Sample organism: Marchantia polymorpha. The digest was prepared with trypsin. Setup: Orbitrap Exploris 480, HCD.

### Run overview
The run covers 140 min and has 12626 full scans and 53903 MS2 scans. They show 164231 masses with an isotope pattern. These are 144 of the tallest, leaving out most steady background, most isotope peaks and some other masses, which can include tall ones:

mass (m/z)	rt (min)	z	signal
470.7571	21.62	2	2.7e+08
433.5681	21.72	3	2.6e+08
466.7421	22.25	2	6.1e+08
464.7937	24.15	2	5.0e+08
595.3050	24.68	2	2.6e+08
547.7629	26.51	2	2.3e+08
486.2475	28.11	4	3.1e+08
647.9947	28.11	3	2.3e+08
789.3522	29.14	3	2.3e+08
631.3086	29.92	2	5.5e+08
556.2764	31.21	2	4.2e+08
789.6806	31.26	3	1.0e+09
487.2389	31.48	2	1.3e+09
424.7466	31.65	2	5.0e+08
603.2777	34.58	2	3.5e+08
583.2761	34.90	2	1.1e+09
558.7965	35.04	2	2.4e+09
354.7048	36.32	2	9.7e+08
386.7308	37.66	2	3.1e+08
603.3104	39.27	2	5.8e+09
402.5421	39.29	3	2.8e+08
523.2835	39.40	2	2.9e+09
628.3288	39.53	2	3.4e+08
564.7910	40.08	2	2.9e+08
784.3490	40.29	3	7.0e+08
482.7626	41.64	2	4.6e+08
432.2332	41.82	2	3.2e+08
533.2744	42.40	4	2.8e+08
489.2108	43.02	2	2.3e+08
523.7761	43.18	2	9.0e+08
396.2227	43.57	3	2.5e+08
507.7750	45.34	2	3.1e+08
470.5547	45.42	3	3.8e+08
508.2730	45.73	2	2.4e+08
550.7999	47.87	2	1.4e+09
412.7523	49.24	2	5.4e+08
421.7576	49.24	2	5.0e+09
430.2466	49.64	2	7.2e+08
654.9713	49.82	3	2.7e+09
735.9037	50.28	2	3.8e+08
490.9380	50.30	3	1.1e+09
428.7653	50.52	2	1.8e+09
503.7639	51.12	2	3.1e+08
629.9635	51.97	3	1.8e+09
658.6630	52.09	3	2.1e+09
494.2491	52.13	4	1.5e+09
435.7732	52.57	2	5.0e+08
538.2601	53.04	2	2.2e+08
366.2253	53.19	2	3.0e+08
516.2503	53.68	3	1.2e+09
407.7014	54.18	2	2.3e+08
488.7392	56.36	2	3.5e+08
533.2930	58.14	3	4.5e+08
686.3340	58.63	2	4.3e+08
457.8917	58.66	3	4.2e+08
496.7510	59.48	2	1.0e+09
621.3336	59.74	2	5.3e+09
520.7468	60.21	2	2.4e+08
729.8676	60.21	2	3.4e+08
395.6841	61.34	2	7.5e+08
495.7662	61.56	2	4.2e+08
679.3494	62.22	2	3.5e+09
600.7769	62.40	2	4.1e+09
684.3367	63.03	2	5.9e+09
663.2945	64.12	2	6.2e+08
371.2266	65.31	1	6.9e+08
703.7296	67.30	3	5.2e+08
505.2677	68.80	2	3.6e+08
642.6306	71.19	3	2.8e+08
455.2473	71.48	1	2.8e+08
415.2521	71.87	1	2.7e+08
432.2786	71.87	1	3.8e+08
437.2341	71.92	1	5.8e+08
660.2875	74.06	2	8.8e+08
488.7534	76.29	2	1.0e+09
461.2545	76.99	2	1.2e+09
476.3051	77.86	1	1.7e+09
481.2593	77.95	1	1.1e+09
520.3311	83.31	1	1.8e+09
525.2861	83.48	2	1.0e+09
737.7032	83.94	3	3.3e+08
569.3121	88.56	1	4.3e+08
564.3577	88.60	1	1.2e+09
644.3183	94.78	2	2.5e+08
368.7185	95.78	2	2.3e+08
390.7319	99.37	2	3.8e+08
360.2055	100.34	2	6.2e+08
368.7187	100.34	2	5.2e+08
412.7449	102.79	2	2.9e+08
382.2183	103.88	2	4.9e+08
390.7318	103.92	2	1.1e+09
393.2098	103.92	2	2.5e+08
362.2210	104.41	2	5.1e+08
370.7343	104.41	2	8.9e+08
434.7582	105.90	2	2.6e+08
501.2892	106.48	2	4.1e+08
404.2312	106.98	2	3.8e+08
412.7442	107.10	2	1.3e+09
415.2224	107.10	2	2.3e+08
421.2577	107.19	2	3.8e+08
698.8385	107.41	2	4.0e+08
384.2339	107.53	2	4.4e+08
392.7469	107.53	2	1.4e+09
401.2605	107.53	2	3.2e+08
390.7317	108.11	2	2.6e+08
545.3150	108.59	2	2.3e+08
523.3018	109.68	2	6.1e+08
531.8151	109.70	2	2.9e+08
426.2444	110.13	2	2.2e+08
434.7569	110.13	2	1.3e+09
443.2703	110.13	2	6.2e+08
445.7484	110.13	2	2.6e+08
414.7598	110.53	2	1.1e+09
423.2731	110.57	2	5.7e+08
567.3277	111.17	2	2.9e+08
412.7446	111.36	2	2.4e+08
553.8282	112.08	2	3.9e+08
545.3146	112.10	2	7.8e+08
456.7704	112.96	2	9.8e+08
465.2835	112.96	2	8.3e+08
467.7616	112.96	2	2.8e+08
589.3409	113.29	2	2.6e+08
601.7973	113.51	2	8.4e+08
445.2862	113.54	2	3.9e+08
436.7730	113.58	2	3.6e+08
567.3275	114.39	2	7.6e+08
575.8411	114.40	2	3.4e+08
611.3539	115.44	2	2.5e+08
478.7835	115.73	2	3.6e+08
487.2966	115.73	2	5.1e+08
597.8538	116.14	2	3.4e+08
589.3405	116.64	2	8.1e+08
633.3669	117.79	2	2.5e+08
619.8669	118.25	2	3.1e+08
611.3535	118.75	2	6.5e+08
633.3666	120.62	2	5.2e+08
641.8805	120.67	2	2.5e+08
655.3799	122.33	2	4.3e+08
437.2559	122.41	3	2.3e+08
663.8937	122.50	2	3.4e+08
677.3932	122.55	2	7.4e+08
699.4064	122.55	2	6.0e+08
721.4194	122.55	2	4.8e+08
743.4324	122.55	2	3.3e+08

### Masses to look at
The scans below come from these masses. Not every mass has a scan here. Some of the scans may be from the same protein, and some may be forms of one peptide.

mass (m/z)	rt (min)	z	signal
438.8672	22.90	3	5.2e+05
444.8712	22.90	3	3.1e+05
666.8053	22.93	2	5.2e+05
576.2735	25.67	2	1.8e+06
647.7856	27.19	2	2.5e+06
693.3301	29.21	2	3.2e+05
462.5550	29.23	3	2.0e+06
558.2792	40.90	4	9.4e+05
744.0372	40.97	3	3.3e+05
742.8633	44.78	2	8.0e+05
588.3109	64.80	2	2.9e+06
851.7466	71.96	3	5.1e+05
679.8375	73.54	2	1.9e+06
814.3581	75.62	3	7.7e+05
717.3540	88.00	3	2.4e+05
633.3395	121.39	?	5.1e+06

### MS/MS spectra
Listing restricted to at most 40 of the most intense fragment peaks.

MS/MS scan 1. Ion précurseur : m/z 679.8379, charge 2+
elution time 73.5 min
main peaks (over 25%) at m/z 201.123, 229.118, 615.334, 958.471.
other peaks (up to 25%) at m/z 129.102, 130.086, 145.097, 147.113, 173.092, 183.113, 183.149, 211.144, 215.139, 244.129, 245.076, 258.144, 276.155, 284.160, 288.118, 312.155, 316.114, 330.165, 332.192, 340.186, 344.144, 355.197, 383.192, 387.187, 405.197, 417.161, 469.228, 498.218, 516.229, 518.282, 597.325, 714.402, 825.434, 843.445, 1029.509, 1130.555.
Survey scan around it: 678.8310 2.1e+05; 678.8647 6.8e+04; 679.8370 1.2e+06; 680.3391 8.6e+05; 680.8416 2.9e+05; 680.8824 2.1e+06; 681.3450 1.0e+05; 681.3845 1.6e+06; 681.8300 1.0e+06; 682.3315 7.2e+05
Matched peaks: 129.102 -> y(1)-H2O, 130.086 -> y(1)-NH3, 145.097 -> internal TA-CO, 147.113 -> y(1), 173.092 -> internal TA, 183.149 -> internal PL-CO, 201.123 -> a(2), 211.144 -> internal PL, 215.139 -> internal LT, 229.118 -> b(2), 245.076 -> internal DE, 258.144 -> y(2)-H2O, 276.155 -> y(2), 288.118 -> internal TAD, 312.155 -> b(3)-H2O, 316.114 -> internal ADE, 330.165 -> b(3), 340.186 -> internal PLE, 344.144 -> internal DEV, 383.192 -> b(4)-H2O, 387.187 -> y(3)-H2O, 405.197 -> y(3), 417.161 -> internal TADE, 469.228 -> internal PLEE, 498.218 -> b(5)-H2O, 516.229 -> b(5), 518.282 -> y(4), 597.325 -> y(5)-H2O, 615.334 -> y(5), 714.402 -> y(6), 825.434 -> y(7)-H2O, 843.445 -> y(7), 958.471 -> y(8), 1029.509 -> y(9), 1130.555 -> y(10)
Putative peptide: DLTADEVPLEEK, probability 99%

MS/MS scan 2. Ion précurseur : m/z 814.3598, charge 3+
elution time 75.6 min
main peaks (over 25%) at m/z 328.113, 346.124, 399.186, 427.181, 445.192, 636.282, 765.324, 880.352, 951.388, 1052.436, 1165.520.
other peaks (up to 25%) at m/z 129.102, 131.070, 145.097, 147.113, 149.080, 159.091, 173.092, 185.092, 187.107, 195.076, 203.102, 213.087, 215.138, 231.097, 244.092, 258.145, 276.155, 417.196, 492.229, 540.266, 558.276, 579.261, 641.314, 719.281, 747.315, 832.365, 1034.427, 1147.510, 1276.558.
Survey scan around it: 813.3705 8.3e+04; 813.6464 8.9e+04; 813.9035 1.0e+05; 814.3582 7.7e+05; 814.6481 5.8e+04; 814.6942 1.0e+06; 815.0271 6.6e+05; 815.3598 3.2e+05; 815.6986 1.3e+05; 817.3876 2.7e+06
Matched peaks: 129.102 -> y(1)-H2O, 145.097 -> internal TA-CO, 147.113 -> y(1), 173.092 -> internal TA, 203.102 -> y(3)++, 213.087 -> b(2)-H2O, 215.138 -> internal IT, 231.097 -> b(2), 244.092 -> internal NE, 258.145 -> y(2)-H2O, 276.155 -> y(2), 328.113 -> b(3)-H2O, 346.124 -> b(3), 417.196 -> a(4), 427.181 -> b(4)-H2O, 445.192 -> b(4), 492.229 -> y(4), 540.266 -> b(5)-H2O, 558.276 -> b(5), 579.261 -> y(5), 636.282 -> y(6), 641.314 -> b(6)-H2O, 747.315 -> y(7)-H2O, 765.324 -> y(7), 880.352 -> y(8), 951.388 -> y(9), 1034.427 -> y(10)-H2O, 1052.436 -> y(10), 1147.510 -> b(11), 1165.520 -> y(11), 1276.558 -> b(12)
Putative peptide: ETDVITSTADNELTADEGSSEEK, probability 99%

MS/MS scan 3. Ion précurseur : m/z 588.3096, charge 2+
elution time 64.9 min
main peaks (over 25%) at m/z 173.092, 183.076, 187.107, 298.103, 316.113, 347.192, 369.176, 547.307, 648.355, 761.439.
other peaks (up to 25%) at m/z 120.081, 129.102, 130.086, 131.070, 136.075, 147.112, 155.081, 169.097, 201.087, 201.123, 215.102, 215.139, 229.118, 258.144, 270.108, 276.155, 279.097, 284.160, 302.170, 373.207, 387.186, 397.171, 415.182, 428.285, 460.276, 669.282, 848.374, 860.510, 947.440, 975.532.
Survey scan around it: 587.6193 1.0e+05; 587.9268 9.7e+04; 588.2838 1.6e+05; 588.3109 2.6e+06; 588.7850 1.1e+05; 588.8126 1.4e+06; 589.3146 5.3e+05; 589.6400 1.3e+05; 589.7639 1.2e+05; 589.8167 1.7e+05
Matched peaks: 129.102 -> y(1)-H2O, 130.086 -> y(1)-NH3, 147.112 -> y(1), 173.092 -> a(2), 183.076 -> b(2)-H2O, 187.107 -> internal DV-CO, 201.087 -> b(2), 201.123 -> internal SI, 215.102 -> internal DV, 215.139 -> internal IT, 258.144 -> y(2)-H2O, 276.155 -> y(2), 284.160 -> internal ITS-H2O, 298.103 -> b(3)-H2O, 302.170 -> internal ITS, 316.113 -> b(3), 347.192 -> y(3), 373.207 -> internal TSIA, 387.186 -> a(4), 397.171 -> b(4)-H2O, 415.182 -> b(4), 460.276 -> y(4), 547.307 -> y(5), 648.355 -> y(6), 761.439 -> y(7), 860.510 -> y(8), 975.532 -> y(9)
Putative peptide: EADVITSIAEK, probability 99%

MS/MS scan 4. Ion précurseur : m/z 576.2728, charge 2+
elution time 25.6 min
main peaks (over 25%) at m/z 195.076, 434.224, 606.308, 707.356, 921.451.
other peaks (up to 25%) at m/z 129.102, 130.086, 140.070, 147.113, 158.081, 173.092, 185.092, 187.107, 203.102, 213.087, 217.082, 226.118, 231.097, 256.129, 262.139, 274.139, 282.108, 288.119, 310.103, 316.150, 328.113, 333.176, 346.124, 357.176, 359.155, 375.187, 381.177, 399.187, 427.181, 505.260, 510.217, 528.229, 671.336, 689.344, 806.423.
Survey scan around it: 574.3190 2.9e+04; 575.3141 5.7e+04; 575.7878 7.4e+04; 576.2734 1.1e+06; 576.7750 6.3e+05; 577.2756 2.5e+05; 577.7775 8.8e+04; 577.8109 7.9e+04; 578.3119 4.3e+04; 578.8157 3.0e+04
Matched peaks: 129.102 -> y(1)-H2O, 130.086 -> y(1)-NH3, 147.113 -> y(1), 173.092 -> internal TA, 203.102 -> a(2), 213.087 -> b(2)-H2O, 217.082 -> internal TD, 231.097 -> b(2), 256.129 -> internal TTA-H2O, 262.139 -> y(2), 274.139 -> internal TTA, 288.119 -> internal TAD, 316.150 -> y(3)-NH3, 328.113 -> b(3)-H2O, 333.176 -> y(3), 346.124 -> b(3), 359.155 -> internal ATAD, 375.187 -> internal TTAT, 427.181 -> b(4)-H2O, 434.224 -> y(4), 505.260 -> y(5), 528.229 -> b(5)-H2O, 606.308 -> y(6), 689.344 -> y(7)-H2O, 707.356 -> y(7), 806.423 -> y(8), 921.451 -> y(9)
Putative peptide: ETDVTTATADK, probability 99%

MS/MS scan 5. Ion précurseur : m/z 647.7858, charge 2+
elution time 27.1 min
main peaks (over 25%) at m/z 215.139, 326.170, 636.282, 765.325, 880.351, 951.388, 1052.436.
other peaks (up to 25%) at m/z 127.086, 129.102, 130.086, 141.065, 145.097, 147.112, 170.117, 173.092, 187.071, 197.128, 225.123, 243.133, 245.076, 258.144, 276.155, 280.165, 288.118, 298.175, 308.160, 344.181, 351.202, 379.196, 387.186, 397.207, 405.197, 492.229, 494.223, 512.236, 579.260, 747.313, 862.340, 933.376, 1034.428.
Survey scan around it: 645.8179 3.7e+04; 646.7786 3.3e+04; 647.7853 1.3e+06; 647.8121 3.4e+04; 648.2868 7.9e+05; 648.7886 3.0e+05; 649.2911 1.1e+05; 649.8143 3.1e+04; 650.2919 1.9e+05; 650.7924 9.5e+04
Relative to scan 2, the neutral mass is about 1146.50 Da lighter. The peaks in common include that scan's y(2), y(4), y(5), y(6), y(7), y(8), y(9) and y(10).
Matched peaks: 129.102 -> y(1)-H2O, 130.086 -> y(1)-NH3, 145.097 -> internal TA-CO, 147.112 -> y(1), 173.092 -> internal TA, 187.071 -> internal AD, 215.139 -> a(2), 225.123 -> b(2)-H2O, 243.133 -> b(2), 245.076 -> internal DE, 258.144 -> y(2)-H2O, 276.155 -> y(2), 288.118 -> internal TAD, 326.170 -> b(3)-H2O, 344.181 -> b(3), 387.186 -> y(3)-H2O, 397.207 -> b(4)-H2O, 405.197 -> y(3), 492.229 -> y(4), 512.236 -> b(5)-H2O, 579.260 -> y(5), 636.282 -> y(6), 747.313 -> y(7)-H2O, 765.325 -> y(7), 862.340 -> y(8)-H2O, 880.351 -> y(8), 933.376 -> y(9)-H2O, 951.388 -> y(9), 1034.428 -> y(10)-H2O, 1052.436 -> y(10)
Putative peptide: ELTADEGSSEEK, probability 99%

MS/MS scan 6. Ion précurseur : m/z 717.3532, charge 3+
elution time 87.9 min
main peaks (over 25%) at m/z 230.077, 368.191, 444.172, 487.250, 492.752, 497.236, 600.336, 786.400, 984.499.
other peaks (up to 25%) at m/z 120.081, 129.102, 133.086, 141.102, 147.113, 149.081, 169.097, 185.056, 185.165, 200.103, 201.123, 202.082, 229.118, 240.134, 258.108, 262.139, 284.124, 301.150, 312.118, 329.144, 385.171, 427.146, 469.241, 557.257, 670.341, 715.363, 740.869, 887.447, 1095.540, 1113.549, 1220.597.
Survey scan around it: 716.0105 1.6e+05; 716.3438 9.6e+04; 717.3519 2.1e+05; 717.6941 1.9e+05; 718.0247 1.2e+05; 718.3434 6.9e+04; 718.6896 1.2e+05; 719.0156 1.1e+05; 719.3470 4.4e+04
Matched peaks: 129.102 -> y(1)-H2O, 141.102 -> internal PA-CO, 147.113 -> y(1), 169.097 -> internal PA, 200.103 -> internal AQ, 201.123 -> internal DI-CO, 202.082 -> a(2), 229.118 -> internal DI, 230.077 -> b(2), 240.134 -> internal PAA, 258.108 -> internal QE, 262.139 -> y(2), 301.150 -> a(3), 312.118 -> b(3)-NH3, 329.144 -> b(3), 368.191 -> internal PAAQ, 385.171 -> internal PTAD, 427.146 -> b(4)-NH3, 444.172 -> b(4), 469.241 -> y(4)-H2O, 487.250 -> y(4), 492.752 -> y(9)++, 497.236 -> internal PAAQE, 557.257 -> b(5), 600.336 -> y(5), 670.341 -> b(6), 715.363 -> y(6), 740.869 -> y(14)++, 786.400 -> y(7), 887.447 -> y(8), 984.499 -> y(9), 1095.540 -> y(10)-H2O, 1113.549 -> y(10)
Putative peptide: DNVDILPAAQEPTADLPQDK, probability 90%

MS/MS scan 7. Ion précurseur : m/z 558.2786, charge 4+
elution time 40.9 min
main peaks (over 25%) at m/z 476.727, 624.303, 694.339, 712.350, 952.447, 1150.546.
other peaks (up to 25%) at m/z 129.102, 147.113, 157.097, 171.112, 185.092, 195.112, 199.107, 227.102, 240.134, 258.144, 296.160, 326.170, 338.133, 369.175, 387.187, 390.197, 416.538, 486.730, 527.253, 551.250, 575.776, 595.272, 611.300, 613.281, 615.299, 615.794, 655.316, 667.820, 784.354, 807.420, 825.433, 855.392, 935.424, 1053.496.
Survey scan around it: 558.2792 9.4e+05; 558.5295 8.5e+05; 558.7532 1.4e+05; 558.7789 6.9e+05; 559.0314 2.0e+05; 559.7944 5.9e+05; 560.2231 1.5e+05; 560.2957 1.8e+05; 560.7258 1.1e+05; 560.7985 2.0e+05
Matched peaks: 129.102 -> y(1)-H2O, 147.113 -> y(1), 171.112 -> internal PT-CO, 185.092 -> b(3)-H2O++, 195.112 -> internal PP, 199.107 -> internal PT, 227.102 -> internal EP, 240.134 -> b(2)-H2O, 258.144 -> b(2), 296.160 -> internal PPT, 326.170 -> internal PEV, 369.175 -> b(3)-H2O, 387.187 -> b(3), 390.197 -> y(3), 416.538 -> y(11)+++, 476.727 -> y(8)++, 527.253 -> y(4), 575.776 -> y(10)++, 595.272 -> b(5)-H2O, 613.281 -> b(5), 615.794 -> y(11)-NH3++, 624.303 -> y(11)++, 655.316 -> y(5), 667.820 -> y(12)++, 694.339 -> b(6)-H2O, 712.350 -> b(6), 784.354 -> y(6), 807.420 -> b(7)-H2O, 825.433 -> b(7), 855.392 -> y(7), 935.424 -> y(8)-NH3, 952.447 -> y(8), 1053.496 -> y(9), 1150.546 -> y(10)
Putative peptide: EKEPEVIASPPTPAEQHNEK, probability 99%

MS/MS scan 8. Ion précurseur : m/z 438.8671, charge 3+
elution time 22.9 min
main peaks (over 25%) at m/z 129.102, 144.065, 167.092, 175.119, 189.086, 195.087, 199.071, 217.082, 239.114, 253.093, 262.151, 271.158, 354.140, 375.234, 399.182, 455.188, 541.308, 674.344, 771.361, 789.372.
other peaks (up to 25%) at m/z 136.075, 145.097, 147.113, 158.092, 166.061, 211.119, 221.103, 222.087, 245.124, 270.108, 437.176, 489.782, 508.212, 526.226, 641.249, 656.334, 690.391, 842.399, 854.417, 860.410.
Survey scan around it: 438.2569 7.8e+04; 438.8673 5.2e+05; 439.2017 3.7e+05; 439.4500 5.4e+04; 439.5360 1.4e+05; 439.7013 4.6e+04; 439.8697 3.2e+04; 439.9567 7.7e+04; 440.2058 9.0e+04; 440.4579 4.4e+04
Matched peaks: 158.092 -> y(1)-NH3, 175.119 -> y(1), 189.086 -> internal DT-CO, 199.071 -> internal DT-H2O, 211.119 -> a(2), 217.082 -> internal DT, 221.103 -> b(2)-H2O, 239.114 -> b(2), 245.124 -> y(2)-NH3, 253.093 -> internal HD, 262.151 -> y(2), 271.158 -> y(5)-H2O++, 354.140 -> b(3), 375.234 -> y(3), 437.176 -> b(4)-H2O, 455.188 -> b(4), 508.212 -> b(5)-H2O, 526.226 -> b(5), 541.308 -> y(5)-H2O, 641.249 -> b(6), 656.334 -> y(6)-H2O, 674.344 -> y(6), 771.361 -> y(7)-H2O, 789.372 -> y(7), 842.399 -> y(8)-H2O, 860.410 -> y(8)
Putative peptide: THDTADDTT[Dehydrated]LSR, probability 45% or THDTADDT[Dehydrated]TLSR, probability 35% or THDTADD[Dehydrated]TTLSR, probability 5%

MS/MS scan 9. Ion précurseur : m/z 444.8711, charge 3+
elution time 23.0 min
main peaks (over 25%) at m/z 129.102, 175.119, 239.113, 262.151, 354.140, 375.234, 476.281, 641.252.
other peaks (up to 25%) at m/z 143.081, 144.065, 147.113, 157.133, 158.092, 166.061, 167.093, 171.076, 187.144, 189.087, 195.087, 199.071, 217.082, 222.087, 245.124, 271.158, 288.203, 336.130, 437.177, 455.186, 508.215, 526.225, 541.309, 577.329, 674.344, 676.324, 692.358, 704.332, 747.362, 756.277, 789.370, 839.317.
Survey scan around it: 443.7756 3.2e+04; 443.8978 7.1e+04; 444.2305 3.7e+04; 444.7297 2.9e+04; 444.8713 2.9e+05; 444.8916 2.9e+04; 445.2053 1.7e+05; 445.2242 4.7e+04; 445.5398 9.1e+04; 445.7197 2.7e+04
Matched peaks: 158.092 -> y(1)-NH3, 175.119 -> y(1), 189.087 -> internal DT-CO, 199.071 -> internal DT-H2O, 217.082 -> internal DT, 239.113 -> b(2), 245.124 -> y(2)-NH3, 262.151 -> y(2), 336.130 -> b(3)-H2O, 354.140 -> b(3), 375.234 -> y(3), 437.177 -> b(4)-H2O, 455.186 -> b(4), 476.281 -> y(4), 508.215 -> b(5)-H2O, 526.225 -> b(5), 577.329 -> y(5), 641.252 -> b(6), 674.344 -> y(6)-H2O, 692.358 -> y(6), 756.277 -> b(7), 789.370 -> y(7)-H2O, 839.317 -> b(8)-H2O
Putative peptide: THDTADDTTLSR, probability 99%

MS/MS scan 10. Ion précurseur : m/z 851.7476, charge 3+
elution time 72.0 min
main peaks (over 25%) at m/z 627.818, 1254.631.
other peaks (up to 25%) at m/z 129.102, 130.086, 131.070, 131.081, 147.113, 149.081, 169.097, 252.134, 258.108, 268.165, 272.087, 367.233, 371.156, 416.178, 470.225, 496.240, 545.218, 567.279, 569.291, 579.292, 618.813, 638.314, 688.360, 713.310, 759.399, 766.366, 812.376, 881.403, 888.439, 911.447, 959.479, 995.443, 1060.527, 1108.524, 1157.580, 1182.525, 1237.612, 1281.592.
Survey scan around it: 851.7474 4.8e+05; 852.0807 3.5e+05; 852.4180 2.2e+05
Matched peaks: 129.102 -> y(1)-H2O, 130.086 -> y(1)-NH3, 131.081 -> a(2), 147.113 -> y(1), 169.097 -> internal PA, 258.108 -> internal EQ, 268.165 -> internal PAV, 367.233 -> internal PAVV, 416.178 -> b(4), 470.225 -> internal PTAEA, 496.240 -> internal PPTAE, 545.218 -> b(5), 567.279 -> internal PPTAEA, 569.291 -> internal PAVVSD, 579.292 -> y(11)++, 618.813 -> y(12)-H2O++, 627.818 -> y(12)++, 688.360 -> y(6), 713.310 -> b(7), 759.399 -> y(7), 812.376 -> b(8), 888.439 -> y(8), 911.447 -> b(9), 959.479 -> y(9), 1060.527 -> y(10), 1157.580 -> y(11), 1182.525 -> b(12)-H2O, 1237.612 -> y(12)-NH3, 1254.631 -> y(12), 1281.592 -> b(13)-H2O
Putative peptide: SAEQEPAVVSDSVPPTAEAAQDNIK, probability 99%

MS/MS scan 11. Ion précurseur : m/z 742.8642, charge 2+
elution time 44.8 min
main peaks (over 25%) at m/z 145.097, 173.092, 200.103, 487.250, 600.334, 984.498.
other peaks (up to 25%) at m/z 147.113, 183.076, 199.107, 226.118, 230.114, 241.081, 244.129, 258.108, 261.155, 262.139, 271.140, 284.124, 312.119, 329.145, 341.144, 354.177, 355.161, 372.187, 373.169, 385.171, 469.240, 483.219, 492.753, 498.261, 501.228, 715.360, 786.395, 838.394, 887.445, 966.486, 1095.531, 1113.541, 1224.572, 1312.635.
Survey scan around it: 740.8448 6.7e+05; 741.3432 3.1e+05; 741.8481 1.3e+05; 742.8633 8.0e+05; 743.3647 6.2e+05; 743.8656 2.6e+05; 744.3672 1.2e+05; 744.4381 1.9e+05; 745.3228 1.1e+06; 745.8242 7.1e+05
Matched peaks: 145.097 -> a(2), 147.113 -> y(1), 173.092 -> b(2), 199.107 -> internal PT, 200.103 -> internal AQ, 226.118 -> b(3)-H2O, 230.114 -> internal QE-CO, 244.129 -> b(3), 258.108 -> internal QE, 262.139 -> y(2), 271.140 -> internal AAQ, 329.145 -> internal AQE, 341.144 -> internal PQD, 354.177 -> b(4)-H2O, 355.161 -> b(4)-NH3, 372.187 -> b(4), 373.169 -> y(3)-NH3, 385.171 -> internal PTAD, 469.240 -> y(4)-H2O, 483.219 -> b(5)-H2O, 487.250 -> y(4), 492.753 -> y(9)++, 501.228 -> b(5), 600.334 -> y(5), 715.360 -> y(6), 786.395 -> y(7), 887.445 -> y(8), 966.486 -> y(9)-H2O, 984.498 -> y(9), 1095.531 -> b(11), 1113.541 -> y(10), 1224.572 -> y(11)-NH3, 1312.635 -> y(12)
Putative peptide: TAAQEPTADLPQDK, probability 99%

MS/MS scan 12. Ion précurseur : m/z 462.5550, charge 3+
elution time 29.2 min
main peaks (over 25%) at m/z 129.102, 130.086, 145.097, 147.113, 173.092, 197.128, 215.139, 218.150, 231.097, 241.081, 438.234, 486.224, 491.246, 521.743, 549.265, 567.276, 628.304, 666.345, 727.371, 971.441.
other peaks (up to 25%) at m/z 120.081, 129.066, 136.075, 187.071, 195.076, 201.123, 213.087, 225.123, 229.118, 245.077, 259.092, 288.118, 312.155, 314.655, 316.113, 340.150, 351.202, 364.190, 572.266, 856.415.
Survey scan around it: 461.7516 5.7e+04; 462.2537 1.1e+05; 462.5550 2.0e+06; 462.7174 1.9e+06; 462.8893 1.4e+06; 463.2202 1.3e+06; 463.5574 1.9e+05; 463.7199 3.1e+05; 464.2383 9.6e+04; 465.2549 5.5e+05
Matched peaks: 129.102 -> y(1)-H2O, 130.086 -> y(1)-NH3, 147.113 -> y(1), 215.139 -> a(2), 225.123 -> b(2)-H2O, 288.118 -> internal TAD, 314.655 -> y(5)++, 316.113 -> internal ADE, 364.190 -> y(6)++, 486.224 -> y(8)++, 491.246 -> y(4), 521.743 -> y(9)++, 572.266 -> y(10)++, 628.304 -> y(5), 727.371 -> y(6), 856.415 -> y(7), 971.441 -> y(8)
Putative peptide: ELTADEVHSQEK, probability 99%

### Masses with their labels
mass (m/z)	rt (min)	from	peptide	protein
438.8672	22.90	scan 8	THDTADDTT[Dehydrated]LSR (site uncertain)	Uncharacterized protein (A0A2R6WKH0)
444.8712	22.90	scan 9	THDTADDTTLSR	Uncharacterized protein (A0A2R6WKH0)
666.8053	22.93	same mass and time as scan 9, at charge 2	THDTADDTTLSR	Uncharacterized protein (A0A2R6WKH0)
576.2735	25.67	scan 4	ETDVTTATADK	Uncharacterized protein (A0A2R6WKH0)
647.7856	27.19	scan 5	ELTADEGSSEEK	Uncharacterized protein (A0A2R6WKH0)
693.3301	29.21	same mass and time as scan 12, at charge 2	ELTADEVHSQEK	Uncharacterized protein (A0A2R6WKH0)
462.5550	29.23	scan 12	ELTADEVHSQEK	Uncharacterized protein (A0A2R6WKH0)
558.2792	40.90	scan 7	EKEPEVIASPPTPAEQHNEK	Uncharacterized protein (A0A2R6WKH0)
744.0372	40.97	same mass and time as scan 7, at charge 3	EKEPEVIASPPTPAEQHNEK	Uncharacterized protein (A0A2R6WKH0)
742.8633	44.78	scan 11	TAAQEPTADLPQDK	Uncharacterized protein (A0A2R6WKH0)
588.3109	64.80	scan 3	EADVITSIAEK	Uncharacterized protein (A0A2R6WKH0)
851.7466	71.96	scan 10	SAEQEPAVVSDSVPPTAEAAQDNIK	Uncharacterized protein (A0A2R6WKH0)
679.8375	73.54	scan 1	DLTADEVPLEEK	Uncharacterized protein (A0A2R6WKH0)
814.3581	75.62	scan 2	ETDVITSTADNELTADEGSSEEK	Uncharacterized protein (A0A2R6WKH0)
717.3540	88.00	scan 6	DNVDILPAAQEPTADLPQDK	Uncharacterized protein (A0A2R6WKH0)
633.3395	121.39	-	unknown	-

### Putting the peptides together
- Scans 1, 2, 3, 4, 5, 6, 7, 8, 9, 10, 11 and 12: 11 peptides of Uncharacterized protein (MARPO_0081s0068, A0A2R6WKH0). These scans cover residues 2938-2960, 2991-3030, 3160-3171, 3386-3397, 3601-3623, 3680-3693, 4162-4198 and 4269-4279 of its 9934 residues.